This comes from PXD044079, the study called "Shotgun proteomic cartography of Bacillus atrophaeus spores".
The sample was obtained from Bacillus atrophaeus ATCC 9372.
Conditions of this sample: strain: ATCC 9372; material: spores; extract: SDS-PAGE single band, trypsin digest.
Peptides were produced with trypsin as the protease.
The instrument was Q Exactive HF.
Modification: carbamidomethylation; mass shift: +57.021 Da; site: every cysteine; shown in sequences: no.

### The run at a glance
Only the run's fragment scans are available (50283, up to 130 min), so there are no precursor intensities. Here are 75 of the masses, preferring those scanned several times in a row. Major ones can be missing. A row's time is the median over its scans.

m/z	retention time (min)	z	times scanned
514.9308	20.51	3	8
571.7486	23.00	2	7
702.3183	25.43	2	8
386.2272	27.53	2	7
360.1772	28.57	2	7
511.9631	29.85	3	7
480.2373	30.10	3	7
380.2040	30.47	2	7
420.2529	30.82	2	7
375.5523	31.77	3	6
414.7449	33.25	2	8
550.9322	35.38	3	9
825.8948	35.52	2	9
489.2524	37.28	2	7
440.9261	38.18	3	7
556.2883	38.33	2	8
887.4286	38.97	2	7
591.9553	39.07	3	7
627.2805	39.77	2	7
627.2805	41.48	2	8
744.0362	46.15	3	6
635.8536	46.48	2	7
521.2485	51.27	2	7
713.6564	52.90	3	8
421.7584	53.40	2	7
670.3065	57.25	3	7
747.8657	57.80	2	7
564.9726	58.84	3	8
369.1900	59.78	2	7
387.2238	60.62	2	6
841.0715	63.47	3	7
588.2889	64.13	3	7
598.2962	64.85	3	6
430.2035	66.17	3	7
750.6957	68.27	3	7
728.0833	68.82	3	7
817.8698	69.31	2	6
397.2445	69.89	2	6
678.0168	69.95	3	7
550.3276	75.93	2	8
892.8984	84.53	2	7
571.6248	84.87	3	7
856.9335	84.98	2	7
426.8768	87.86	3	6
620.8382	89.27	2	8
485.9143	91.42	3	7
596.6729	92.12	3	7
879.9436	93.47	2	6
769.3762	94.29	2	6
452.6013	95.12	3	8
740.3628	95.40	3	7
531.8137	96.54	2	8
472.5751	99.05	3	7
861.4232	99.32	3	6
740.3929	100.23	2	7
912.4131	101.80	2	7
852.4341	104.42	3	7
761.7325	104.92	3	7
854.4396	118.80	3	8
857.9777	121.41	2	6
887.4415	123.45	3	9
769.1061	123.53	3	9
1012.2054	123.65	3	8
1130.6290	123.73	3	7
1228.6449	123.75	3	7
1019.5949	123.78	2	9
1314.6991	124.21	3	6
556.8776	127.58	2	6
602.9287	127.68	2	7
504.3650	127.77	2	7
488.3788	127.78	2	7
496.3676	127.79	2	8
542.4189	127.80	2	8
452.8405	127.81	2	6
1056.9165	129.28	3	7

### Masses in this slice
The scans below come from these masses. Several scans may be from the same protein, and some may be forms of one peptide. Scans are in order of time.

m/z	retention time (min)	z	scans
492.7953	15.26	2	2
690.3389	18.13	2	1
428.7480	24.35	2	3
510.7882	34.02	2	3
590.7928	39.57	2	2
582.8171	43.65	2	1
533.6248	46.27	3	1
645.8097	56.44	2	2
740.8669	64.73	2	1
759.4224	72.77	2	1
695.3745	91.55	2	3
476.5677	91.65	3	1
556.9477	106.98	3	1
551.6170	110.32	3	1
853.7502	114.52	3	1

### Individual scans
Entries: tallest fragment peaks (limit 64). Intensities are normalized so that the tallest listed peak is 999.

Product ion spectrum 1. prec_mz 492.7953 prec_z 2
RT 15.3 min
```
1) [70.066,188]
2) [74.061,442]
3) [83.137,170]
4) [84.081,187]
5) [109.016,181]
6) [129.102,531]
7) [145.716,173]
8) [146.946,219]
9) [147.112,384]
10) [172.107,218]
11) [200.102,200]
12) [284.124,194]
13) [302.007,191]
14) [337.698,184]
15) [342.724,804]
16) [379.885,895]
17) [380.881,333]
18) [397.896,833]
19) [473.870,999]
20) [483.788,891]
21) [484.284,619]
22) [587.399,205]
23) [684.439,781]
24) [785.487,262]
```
Match: QATPGGVVKK (highly likely, 90%)
From: Large ribosomal subunit protein uL14 (rplN, A0ABM5M3N6)
Marked peaks: y1 at 147.112 | y7 at 684.439 | y7(2+) at 342.724 | y8 at 785.487 | b2 at 200.102 | y1-18 at 129.102 | b3-17 at 284.124 | a2 at 172.107 | precursor-18(2+) at 483.788 | precursor-17(2+) at 484.284 | imm P at 70.066 | imm T at 74.061 | imm K-17 at 84.081

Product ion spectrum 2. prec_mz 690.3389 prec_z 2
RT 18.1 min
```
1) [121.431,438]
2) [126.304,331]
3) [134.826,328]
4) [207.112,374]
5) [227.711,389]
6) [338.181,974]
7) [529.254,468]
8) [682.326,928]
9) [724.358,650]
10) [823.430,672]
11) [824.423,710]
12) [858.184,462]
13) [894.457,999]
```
Match: AYNHAVEKEYR (highly likely, 90%)
From: S-adenosylmethionine:tRNA ribosyltransferase-isomerase (queA, A0ABM5LZB6)
Marked peaks: y2 at 338.181 | y5 at 724.358 | y6 at 823.430 | y7 at 894.457 | a2 at 207.112

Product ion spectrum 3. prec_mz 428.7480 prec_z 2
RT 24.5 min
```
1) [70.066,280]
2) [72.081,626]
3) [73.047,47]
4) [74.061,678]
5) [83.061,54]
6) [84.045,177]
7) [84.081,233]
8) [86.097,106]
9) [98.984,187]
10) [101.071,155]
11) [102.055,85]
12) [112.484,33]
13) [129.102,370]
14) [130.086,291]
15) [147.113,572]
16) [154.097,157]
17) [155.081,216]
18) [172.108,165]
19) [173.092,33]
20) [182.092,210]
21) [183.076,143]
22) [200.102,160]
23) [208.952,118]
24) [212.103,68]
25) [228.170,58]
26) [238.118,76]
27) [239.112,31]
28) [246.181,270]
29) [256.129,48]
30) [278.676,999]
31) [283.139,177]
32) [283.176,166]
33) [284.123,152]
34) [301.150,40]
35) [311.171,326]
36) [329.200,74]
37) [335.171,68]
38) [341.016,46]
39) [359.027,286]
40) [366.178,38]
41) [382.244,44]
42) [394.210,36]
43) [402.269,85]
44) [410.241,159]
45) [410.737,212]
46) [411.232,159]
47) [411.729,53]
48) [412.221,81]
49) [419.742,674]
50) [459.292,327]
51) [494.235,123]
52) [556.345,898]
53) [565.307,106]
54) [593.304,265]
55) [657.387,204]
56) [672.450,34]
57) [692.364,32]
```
Relative to scan 1, this peptide measures about 128.09 Da lighter. Shared peaks include scan 1's b2 and y1. Shifted by that mass, divided by the ion's charge: scan 1's y7 to 556.345 (y6 here), y7(2+) to 278.676 (y6(2+) here), y8 to 657.387 (y7 here).
Match: QATPGGVVK (almost certain, 99%)
From: Large ribosomal subunit protein uL14 (rplN, A0ABM5M3N6)
Marked peaks: y1 at 147.113 | y2 at 246.181 | y4 at 402.269 | y5 at 459.292 | y6 at 556.345 | y6(2+) at 278.676 | y7 at 657.387 | y7(2+) at 329.200 | b2 at 200.102 | b3 at 301.150 | y1-18 at 129.102 | y1-17 at 130.086 | y2-18 at 228.170 | b2-18 at 182.092 | b2-17 at 183.076 | b3-18 at 283.139 | b3-17 at 284.123 | b6-18 at 494.235 | b7-18 at 593.304 | a1 at 101.071 | a2 at 172.108 | precursor-18(2+) at 419.742 | internal PG at 155.081 | internal AT at 173.092 | internal PGG at 212.103 | internal TPG-18 at 238.118 | internal TPG at 256.129 | internal PGGV at 311.171 | internal PGGVV at 410.241 | imm P at 70.066 | imm V at 72.081 | imm T at 74.061 | imm Q-17 at 84.045 | imm K-17 at 84.081

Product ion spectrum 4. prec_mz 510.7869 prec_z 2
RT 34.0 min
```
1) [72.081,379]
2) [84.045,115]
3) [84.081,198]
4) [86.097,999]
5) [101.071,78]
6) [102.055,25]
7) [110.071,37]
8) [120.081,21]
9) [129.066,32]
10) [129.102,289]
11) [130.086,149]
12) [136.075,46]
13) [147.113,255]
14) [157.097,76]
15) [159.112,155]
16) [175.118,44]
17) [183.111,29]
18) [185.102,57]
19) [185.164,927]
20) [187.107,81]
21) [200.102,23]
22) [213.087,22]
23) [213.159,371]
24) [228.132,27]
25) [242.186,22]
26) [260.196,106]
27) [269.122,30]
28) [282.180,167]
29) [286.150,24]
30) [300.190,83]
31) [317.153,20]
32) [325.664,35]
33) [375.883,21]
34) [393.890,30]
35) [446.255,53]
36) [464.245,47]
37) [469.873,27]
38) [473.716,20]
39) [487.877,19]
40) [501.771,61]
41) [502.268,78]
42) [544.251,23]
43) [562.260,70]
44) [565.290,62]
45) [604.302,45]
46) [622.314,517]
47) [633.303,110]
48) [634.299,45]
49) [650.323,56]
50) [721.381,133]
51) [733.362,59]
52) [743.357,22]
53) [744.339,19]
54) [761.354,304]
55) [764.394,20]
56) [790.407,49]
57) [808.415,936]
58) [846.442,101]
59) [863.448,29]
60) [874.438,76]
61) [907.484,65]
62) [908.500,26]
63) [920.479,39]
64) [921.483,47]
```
Match: IVSVGTTSTR (almost certain, 99%)
From: S-adenosylmethionine:tRNA ribosyltransferase-isomerase (queA, A0ABM5LZB6)
Marked peaks: y1 at 175.118 | y4 at 464.245 | y5 at 565.290 | y6 at 622.314 | y7 at 721.381 | y8 at 808.415 | y9 at 907.484 | b2 at 213.159 | b3 at 300.190 | y6-18 at 604.302 | y8-18 at 790.407 | b3-18 at 282.180 | a2 at 185.164 | precursor-17(2+) at 502.268 | internal VG-28 at 129.102 | internal VG at 157.097 | internal VS-28 at 159.112 | internal VS at 187.107 | imm V at 72.081 | imm L/I at 86.097

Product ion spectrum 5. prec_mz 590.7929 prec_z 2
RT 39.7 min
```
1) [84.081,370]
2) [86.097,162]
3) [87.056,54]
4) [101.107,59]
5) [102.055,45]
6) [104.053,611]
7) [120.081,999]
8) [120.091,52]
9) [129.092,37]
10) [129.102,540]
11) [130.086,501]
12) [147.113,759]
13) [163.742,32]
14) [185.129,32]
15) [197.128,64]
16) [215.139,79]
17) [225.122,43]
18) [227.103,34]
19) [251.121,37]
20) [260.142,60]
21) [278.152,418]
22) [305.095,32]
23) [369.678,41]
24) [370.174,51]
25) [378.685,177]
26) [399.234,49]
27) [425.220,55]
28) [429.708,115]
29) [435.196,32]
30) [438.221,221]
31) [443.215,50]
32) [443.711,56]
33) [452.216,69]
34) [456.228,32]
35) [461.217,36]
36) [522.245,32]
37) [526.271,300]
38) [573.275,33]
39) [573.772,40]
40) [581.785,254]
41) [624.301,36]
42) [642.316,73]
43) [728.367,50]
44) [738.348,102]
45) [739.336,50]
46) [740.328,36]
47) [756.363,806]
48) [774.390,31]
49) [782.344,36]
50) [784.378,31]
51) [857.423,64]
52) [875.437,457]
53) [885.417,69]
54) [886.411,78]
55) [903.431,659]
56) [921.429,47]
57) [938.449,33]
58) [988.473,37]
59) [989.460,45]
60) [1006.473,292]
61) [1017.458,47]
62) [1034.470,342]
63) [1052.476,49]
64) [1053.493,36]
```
Match: ELRENNFMK (almost certain, 99%)
From: Large ribosomal subunit protein uL14 (rplN, A0ABM5M3N6)
Marked peaks: y1 at 147.113 | y2 at 278.152 | y3 at 425.220 | y6 at 782.344 | y7 at 938.449 | y8(2+) at 526.271 | b3 at 399.234 | b5 at 642.316 | b6 at 756.363 | b6(2+) at 378.685 | b7 at 903.431 | b7(2+) at 452.216 | b8 at 1034.470 | y1-18 at 129.102 | y1-17 at 130.086 | y2-18 at 260.142 | y7-17 at 921.429 | y7-17(2+) at 461.217 | b2-18 at 225.122 | b6-18 at 738.348 | b6-17 at 739.336 | b6-18(2+) at 369.678 | b6-17(2+) at 370.174 | b7-18 at 885.417 | b7-17 at 886.411 | b7-18(2+) at 443.215 | a1 at 102.055 | a2 at 215.139 | a6 at 728.367 | a7 at 875.437 | a8 at 1006.473 | precursor-18(2+) at 581.785 | imm K-17 at 84.081 | imm L/I at 86.097 | imm N at 87.056 | imm K at 101.107 | imm M at 104.053 | imm F at 120.081

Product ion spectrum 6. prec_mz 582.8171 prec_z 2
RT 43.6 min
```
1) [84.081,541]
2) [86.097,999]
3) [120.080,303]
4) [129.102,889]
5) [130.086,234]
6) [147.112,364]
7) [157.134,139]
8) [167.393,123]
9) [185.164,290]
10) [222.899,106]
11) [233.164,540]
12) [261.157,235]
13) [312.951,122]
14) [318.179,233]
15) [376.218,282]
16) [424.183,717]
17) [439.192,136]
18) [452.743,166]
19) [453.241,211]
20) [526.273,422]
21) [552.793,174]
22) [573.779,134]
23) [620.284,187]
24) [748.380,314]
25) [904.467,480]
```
Match: LFGVKEDTGAK (almost certain, 99%)
From: S-adenosylmethionine:tRNA ribosyltransferase-isomerase (queA, A0ABM5LZB6)
Marked peaks: y1 at 147.112 | y4 at 376.218 | y6 at 620.284 | y7 at 748.380 | y9 at 904.467 | y9(2+) at 452.743 | y10(2+) at 526.273 | b2 at 261.157 | b3 at 318.179 | y1-18 at 129.102 | y1-17 at 130.086 | a2 at 233.164 | imm K-17 at 84.081 | imm L/I at 86.097 | imm F at 120.080

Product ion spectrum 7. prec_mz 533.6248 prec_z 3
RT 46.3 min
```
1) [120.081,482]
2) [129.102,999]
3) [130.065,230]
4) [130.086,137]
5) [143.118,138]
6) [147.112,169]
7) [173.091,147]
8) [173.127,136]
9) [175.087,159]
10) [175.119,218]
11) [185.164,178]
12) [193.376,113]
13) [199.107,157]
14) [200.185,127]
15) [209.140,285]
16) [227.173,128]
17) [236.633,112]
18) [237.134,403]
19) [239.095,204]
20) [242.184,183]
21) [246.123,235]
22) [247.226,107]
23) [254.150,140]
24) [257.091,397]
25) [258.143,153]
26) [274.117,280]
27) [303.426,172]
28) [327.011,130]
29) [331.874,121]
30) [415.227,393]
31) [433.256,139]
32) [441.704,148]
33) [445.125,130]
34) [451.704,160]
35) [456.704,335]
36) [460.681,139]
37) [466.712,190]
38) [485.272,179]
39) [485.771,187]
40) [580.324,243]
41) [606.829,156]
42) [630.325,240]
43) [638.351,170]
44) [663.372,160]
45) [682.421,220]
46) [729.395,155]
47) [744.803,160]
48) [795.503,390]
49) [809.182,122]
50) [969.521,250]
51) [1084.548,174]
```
Match: no confident match

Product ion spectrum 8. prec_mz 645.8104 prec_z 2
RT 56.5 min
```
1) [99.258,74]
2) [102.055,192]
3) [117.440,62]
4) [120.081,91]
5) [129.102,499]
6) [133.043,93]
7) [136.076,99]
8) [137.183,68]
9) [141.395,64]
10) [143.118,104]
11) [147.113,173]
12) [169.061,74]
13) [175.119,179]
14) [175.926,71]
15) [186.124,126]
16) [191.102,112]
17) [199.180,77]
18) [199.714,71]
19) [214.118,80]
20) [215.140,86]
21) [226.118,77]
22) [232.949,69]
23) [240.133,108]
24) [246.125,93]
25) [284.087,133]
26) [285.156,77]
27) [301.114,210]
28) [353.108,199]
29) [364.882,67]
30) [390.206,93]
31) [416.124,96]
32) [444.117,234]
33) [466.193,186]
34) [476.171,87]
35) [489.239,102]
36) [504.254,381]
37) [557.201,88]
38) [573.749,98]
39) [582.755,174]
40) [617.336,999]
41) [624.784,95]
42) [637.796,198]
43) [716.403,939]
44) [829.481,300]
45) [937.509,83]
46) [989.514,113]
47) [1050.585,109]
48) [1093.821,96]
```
Match: EGDCLVLNNTR (almost certain, 99%)
From: S-adenosylmethionine:tRNA ribosyltransferase-isomerase (queA, A0ABM5LZB6)
Marked peaks: y1 at 175.119 | y3 at 390.206 | y4 at 504.254 | y5 at 617.336 | y6 at 716.403 | y7 at 829.481 | y8 at 989.514 | b2-18 at 169.061 | b3-18 at 284.087 | b4-18 at 444.117 | b5-18 at 557.201 | a1 at 102.055 | imm C(cam) at 133.043

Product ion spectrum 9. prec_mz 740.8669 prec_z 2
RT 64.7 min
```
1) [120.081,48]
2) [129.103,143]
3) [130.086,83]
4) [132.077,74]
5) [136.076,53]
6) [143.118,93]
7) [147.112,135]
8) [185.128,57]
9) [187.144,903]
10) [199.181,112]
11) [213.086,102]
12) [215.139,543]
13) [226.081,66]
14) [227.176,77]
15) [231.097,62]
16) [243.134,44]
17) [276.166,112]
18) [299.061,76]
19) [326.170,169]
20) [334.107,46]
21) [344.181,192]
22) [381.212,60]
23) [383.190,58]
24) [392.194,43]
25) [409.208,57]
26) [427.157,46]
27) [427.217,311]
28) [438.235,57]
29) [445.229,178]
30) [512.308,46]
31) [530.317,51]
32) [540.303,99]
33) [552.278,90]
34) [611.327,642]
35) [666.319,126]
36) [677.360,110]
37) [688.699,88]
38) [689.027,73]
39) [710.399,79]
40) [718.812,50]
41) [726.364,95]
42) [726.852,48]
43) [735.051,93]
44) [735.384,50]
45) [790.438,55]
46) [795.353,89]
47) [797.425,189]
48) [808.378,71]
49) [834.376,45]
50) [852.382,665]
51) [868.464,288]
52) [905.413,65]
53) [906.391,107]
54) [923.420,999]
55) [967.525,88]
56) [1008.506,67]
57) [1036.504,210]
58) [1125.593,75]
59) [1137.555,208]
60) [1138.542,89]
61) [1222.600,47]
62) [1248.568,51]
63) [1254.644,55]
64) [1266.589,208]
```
Match: TLETIAGENNGSFK (almost certain, 99%)
From: S-adenosylmethionine:tRNA ribosyltransferase-isomerase (queA, A0ABM5LZB6)
Marked peaks: y1 at 147.112 | y3 at 381.212 | y4 at 438.235 | y5 at 552.278 | y6 at 666.319 | y8 at 852.382 | y9 at 923.420 | y10 at 1036.504 | y11 at 1137.555 | y12 at 1266.589 | b2 at 215.139 | b3 at 344.181 | b4 at 445.229 | y1-18 at 129.103 | y1-17 at 130.086 | y8-18 at 834.376 | y9-18 at 905.413 | y9-17 at 906.391 | b3-18 at 326.170 | b4-18 at 427.217 | b5-18 at 540.303 | a2 at 187.144 | internal IA at 185.128 | internal ET-18 at 213.086 | internal ET at 231.097 | internal LE at 243.134 | imm F at 120.081

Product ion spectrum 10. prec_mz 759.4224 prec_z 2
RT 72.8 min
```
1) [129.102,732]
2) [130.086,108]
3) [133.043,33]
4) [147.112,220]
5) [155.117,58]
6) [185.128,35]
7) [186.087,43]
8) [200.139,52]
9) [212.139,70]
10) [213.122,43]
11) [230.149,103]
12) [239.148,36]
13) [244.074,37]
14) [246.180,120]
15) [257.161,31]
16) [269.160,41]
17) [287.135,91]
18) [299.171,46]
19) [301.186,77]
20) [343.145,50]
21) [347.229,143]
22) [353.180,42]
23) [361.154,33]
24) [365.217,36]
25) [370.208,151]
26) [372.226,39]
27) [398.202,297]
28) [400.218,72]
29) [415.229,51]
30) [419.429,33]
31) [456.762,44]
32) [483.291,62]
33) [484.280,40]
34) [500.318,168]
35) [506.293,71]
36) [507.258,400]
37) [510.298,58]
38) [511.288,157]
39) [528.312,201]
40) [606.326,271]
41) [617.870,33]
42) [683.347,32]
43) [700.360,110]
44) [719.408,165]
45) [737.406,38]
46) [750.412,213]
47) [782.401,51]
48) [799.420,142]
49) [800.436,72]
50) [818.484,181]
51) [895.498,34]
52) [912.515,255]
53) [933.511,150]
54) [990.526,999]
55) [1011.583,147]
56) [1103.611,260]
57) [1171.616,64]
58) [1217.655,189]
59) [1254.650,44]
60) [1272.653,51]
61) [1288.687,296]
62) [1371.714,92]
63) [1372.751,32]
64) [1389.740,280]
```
Match: KTANIGDVIVCTVK (almost certain, 99%)
From: Large ribosomal subunit protein uL14 (rplN, A0ABM5M3N6)
Marked peaks: y1 at 147.112 | y2 at 246.180 | y3 at 347.229 | y4 at 507.258 | y5 at 606.326 | y6 at 719.408 | y7 at 818.484 | y8 at 933.511 | y9 at 990.526 | y10 at 1103.611 | y11 at 1217.655 | y12 at 1288.687 | y13 at 1389.740 | b2 at 230.149 | b3 at 301.186 | b4 at 415.229 | b5 at 528.312 | b7 at 700.360 | b8 at 799.420 | b8(2+) at 400.218 | b9 at 912.515 | b9(2+) at 456.762 | b10 at 1011.583 | b10(2+) at 506.293 | b11 at 1171.616 | b12 at 1272.653 | b13 at 1371.714 | y1-18 at 129.102 | y1-17 at 130.086 | b2-18 at 212.139 | b2-17 at 213.122 | b4-17 at 398.202 | b5-18 at 510.298 | b5-17 at 511.288 | b8-17 at 782.401 | b12-18 at 1254.650 | a5 at 500.318 | precursor-18(2+) at 750.412 | internal AN at 186.087 | internal TAN at 287.135 | internal ANI at 299.171 | internal VCT-18 at 343.145 | internal VCT at 361.154 | imm C(cam) at 133.043

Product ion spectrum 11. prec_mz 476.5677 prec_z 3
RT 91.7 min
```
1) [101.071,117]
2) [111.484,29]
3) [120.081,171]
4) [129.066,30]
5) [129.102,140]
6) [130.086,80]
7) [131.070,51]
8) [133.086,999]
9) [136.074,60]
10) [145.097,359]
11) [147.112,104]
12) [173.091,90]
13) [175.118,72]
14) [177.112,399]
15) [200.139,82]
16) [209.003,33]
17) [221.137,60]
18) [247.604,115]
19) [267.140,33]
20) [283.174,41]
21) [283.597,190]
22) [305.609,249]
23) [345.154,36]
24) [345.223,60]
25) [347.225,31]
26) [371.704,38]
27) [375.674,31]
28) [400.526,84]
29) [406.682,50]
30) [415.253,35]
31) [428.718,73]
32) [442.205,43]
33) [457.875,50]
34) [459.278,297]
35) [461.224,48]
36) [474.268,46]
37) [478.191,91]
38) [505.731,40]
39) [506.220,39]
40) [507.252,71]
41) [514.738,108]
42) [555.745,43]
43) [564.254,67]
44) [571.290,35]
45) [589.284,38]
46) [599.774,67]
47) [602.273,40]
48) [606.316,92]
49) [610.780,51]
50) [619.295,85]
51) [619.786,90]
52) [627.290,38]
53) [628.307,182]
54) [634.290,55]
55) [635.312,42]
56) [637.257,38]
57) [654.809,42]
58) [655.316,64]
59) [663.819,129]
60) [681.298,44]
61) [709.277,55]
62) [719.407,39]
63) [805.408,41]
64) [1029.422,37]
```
Against scan 10, the neutral mass is about 90.15 Da lighter. Recurring here: that scan's y1, y3, y4 and y6. Shifted by that mass: scan 10's b8 to 709.277 (b7 here).
Match: TANIGDVIVCTVK with a calcium ion in place of two protons (+37.947 Da); the site is not settled (highly likely, 90%)
From: Large ribosomal subunit protein uL14 (rplN, A0ABM5M3N6)
Marked peaks: y1 at 147.112 | y3 at 347.225 | y4 at 507.252 | y6 at 719.407 | y9(2+) at 514.738 | y11(2+) at 628.307 | y12(2+) at 663.819 | b2 at 173.091 | b7 at 709.277 | y1-18 at 129.102 | y1-17 at 130.086 | y9-18(2+) at 505.731 | y9-17(2+) at 506.220 | y11-18(2+) at 619.295 | y11-17(2+) at 619.786 | y12-18(2+) at 654.809 | a2 at 145.097 | y12-18(2+) isotope at 655.316

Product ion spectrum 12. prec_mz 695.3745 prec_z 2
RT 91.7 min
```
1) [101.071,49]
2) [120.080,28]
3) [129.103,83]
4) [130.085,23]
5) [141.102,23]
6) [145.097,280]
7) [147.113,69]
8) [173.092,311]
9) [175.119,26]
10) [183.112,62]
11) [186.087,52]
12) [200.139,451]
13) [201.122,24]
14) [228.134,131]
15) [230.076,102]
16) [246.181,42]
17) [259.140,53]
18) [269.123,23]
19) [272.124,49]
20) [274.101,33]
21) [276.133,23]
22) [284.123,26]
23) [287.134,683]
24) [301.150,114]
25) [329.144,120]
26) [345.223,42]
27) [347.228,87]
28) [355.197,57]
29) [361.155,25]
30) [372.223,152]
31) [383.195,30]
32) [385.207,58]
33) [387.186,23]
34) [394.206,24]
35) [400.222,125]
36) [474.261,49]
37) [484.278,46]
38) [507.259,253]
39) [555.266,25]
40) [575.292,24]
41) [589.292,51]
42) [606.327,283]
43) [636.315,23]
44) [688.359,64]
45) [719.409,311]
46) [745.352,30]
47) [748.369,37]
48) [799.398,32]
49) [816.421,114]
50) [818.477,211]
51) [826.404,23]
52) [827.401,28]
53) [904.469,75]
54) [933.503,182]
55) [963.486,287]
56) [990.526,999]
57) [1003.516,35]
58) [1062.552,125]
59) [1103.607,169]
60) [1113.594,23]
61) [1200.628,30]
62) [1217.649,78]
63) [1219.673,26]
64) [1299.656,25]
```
Compared with scan 11, the neutral mass is about 37.95 Da lighter. The peaks in common include scan 11's b2, y1, y3, y4 and y6.
Match: TANIGDVIVCTVK (almost certain, 99%)
From: Large ribosomal subunit protein uL14 (rplN, A0ABM5M3N6)
Marked peaks: y1 at 147.113 | y2 at 246.181 | y3 at 347.228 | y4 at 507.259 | y5 at 606.327 | y6 at 719.409 | y7 at 818.477 | y8 at 933.503 | y9 at 990.526 | y10 at 1103.607 | y11 at 1217.649 | b2 at 173.092 | b3 at 287.134 | b4 at 400.222 | y1-18 at 129.103 | y1-17 at 130.085 | y11-17 at 1200.628 | b3-18 at 269.123 | b4-17 at 383.195 | a2 at 145.097 | a3 at 259.140 | a4 at 372.223 | internal TV-18 at 183.112 | internal AN at 186.087 | internal NI-28 at 200.139 | internal TV at 201.122 | internal NI at 228.134 | internal GDV at 272.124 | internal VCT at 361.155 | internal IGDV at 385.207

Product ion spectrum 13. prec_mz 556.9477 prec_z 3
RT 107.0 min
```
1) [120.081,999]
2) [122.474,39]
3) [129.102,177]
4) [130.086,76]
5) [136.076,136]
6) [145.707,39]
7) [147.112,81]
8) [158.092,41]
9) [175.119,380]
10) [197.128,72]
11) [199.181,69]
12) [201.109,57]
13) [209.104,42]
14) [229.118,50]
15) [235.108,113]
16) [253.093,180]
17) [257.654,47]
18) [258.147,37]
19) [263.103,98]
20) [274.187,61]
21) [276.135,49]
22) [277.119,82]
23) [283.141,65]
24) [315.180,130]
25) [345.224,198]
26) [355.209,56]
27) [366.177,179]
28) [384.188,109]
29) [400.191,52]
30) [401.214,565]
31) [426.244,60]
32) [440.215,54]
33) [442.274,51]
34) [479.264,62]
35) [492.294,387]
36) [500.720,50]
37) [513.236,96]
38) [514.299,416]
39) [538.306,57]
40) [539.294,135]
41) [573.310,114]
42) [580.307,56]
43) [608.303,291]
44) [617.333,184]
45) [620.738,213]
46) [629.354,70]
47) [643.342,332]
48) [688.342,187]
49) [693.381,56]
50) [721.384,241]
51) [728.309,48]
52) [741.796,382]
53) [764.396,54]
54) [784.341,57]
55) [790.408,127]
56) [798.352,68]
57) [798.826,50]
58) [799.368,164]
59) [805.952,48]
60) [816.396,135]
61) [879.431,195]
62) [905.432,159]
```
Match: M[Oxidation]KVELFDFELPER (almost certain, 99%)
From: S-adenosylmethionine:tRNA ribosyltransferase-isomerase (queA, A0ABM5LZB6)
Marked peaks: y1 at 175.119 | y3 at 401.214 | y3(2+) at 201.109 | y4 at 514.299 | y4(2+) at 257.654 | y5 at 643.342 | y6 at 790.408 | y7 at 905.432 | b2 at 276.135 | b5 at 617.333 | b6 at 764.396 | b7 at 879.431 | b7(2+) at 440.215 | y1-17 at 158.092 | y3-17 at 384.188 | y11-18(2+) at 688.342 | internal VE at 229.118 | internal FD-28 at 235.108 | internal FD at 263.103 | internal FE at 277.119 | imm F at 120.081

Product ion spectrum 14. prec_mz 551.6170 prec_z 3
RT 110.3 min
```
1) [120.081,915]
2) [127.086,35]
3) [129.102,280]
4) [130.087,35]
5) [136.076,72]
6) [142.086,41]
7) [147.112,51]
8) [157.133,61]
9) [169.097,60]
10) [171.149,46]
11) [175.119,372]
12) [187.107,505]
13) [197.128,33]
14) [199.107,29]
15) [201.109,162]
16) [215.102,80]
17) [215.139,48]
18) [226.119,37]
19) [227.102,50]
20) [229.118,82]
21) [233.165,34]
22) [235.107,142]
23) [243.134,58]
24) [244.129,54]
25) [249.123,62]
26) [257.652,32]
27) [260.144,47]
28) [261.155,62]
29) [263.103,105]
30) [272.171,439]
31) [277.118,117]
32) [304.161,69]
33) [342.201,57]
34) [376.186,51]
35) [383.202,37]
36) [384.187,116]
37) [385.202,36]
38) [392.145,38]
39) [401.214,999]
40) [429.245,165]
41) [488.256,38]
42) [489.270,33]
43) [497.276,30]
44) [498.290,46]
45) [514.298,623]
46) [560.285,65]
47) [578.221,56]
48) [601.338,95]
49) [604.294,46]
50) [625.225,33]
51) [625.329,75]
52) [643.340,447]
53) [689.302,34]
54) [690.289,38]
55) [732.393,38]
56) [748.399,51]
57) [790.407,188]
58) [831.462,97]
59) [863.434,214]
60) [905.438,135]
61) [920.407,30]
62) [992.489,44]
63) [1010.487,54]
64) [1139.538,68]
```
Against scan 13, this peptide measures about 15.99 Da lighter. The peaks in common include scan 13's y1, y3, y3(2+), y4, y4(2+), y5, y6 and y7. Shifted by that mass: that scan's b2 to 260.144, b5 to 601.338, b6 to 748.399, b7 to 863.434.
Match: MKVELFDFELPER (almost certain, 98%)
From: S-adenosylmethionine:tRNA ribosyltransferase-isomerase (queA, A0ABM5LZB6)
Marked peaks: y1 at 175.119 | y2 at 304.161 | y3 at 401.214 | y3(2+) at 201.109 | y4 at 514.298 | y4(2+) at 257.652 | y5 at 643.340 | y6 at 790.407 | y7 at 905.438 | b2 at 260.144 | b4 at 488.256 | b5 at 601.338 | b6 at 748.399 | b7 at 863.434 | b8 at 1010.487 | b9 at 1139.538 | y3-18 at 383.202 | y3-17 at 384.187 | y4-17 at 497.276 | y5-18 at 625.329 | b8-18 at 992.489 | internal PE-28 at 199.107 | internal EL-28 at 215.139 | internal PE at 227.102 | internal VE at 229.118 | internal FD-28 at 235.107 | internal EL at 243.134 | internal FE-28 at 249.123 | internal FD at 263.103 | internal FE at 277.118 | internal VEL at 342.201 | internal LFD at 376.186 | internal DFE at 392.145 | internal VELF at 489.270 | imm F at 120.081

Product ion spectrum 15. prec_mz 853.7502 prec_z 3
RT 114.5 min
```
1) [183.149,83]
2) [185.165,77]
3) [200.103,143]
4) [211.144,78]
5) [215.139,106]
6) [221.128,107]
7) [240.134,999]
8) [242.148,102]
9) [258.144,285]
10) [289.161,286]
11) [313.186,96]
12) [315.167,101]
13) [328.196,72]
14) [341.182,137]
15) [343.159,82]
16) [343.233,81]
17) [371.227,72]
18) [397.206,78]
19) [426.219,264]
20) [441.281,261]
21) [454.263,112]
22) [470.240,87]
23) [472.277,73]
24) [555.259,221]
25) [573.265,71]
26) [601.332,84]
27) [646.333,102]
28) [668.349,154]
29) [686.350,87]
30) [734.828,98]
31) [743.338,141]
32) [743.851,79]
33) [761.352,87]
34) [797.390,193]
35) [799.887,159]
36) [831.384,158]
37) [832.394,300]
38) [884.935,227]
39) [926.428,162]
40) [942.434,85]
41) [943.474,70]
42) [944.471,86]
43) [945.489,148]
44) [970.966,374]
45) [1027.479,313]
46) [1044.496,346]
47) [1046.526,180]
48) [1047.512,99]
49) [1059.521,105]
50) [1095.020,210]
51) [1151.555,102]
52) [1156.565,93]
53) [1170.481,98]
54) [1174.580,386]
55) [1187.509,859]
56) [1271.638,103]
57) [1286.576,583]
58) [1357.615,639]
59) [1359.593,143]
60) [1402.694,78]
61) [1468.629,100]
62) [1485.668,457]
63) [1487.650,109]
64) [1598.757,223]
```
Match: GTVLTFGDGLLQAVCTEELEHGGR (highly likely, 90%)
From: S-adenosylmethionine:tRNA ribosyltransferase-isomerase (queA, A0ABM5LZB6)
Marked peaks: y3 at 289.161 | y4 at 426.219 | y5 at 555.259 | y6 at 668.349 | y7 at 797.390 | y8 at 926.428 | y9 at 1027.479 | y10 at 1187.509 | y11 at 1286.576 | y12 at 1357.615 | y13 at 1485.668 | y13(2+) at 743.338 | y14 at 1598.757 | y14(2+) at 799.887 | y16(2+) at 884.935 | y17(2+) at 942.434 | y18(2+) at 970.966 | y19(2+) at 1044.496 | y20(2+) at 1095.020 | y21(2+) at 1151.555 | b3 at 258.144 | b4 at 371.227 | b5 at 472.277 | y10-17 at 1170.481 | y13-17 at 1468.629 | y13-17(2+) at 734.828 | b3-18 at 240.134 | b5-18 at 454.263 | b6-18 at 601.332 | b10-18 at 943.474 | a4 at 343.233 | internal LT at 215.139 | internal LQ at 242.148 | internal LQA at 313.186 | internal GDGL at 343.159
Another precursor seems to contribute: AQKLPLADTFADIGATIADNFHTK (3+, m/z 853.45): b2 at 200.103 | b3 at 328.196 | b4 at 441.281 | y5 at 646.333 | y6 at 761.352 | y7 at 832.394 | y9 at 1046.526 | y11 at 1174.580 | y13 at 1402.694

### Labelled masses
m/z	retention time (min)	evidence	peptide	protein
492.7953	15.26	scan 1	QATPGGVVKK	rplN
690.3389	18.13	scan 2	AYNHAVEKEYR	queA
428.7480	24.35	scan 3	QATPGGVVK	rplN
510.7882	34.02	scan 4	IVSVGTTSTR	queA
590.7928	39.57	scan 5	ELRENNFMK	rplN
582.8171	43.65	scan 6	LFGVKEDTGAK	queA
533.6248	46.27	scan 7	unknown	-
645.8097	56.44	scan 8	EGDCLVLNNTR	queA
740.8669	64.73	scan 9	TLETIAGENNGSFK	queA
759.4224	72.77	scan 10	KTANIGDVIVCTVK	rplN
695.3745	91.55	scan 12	TANIGDVIVCTVK	rplN
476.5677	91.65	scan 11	TANIGDVIVCTVK + a calcium ion in place of two protons (+37.947 Da) (site open)	rplN
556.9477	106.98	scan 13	M[Oxidation]KVELFDFELPER	queA
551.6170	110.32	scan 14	MKVELFDFELPER	queA
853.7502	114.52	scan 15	GTVLTFGDGLLQAVCTEELEHGGR	queA

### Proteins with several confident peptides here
- Scans 1, 3, 5, 10, 11 and 12: 5 peptides of Large ribosomal subunit protein uL14 (rplN, A0ABM5M3N6). These scans cover residues 31-54 and 105-113 of its 122 residues.
- Scans 2, 4, 6, 8, 9, 13, 14 and 15: 7 peptides of S-adenosylmethionine:tRNA ribosyltransferase-isomerase (queA, A0ABM5LZB6). These scans cover residues 1-13, 52-62, 68-78, 105-128, 249-272 and 321-331 of its 342 residues.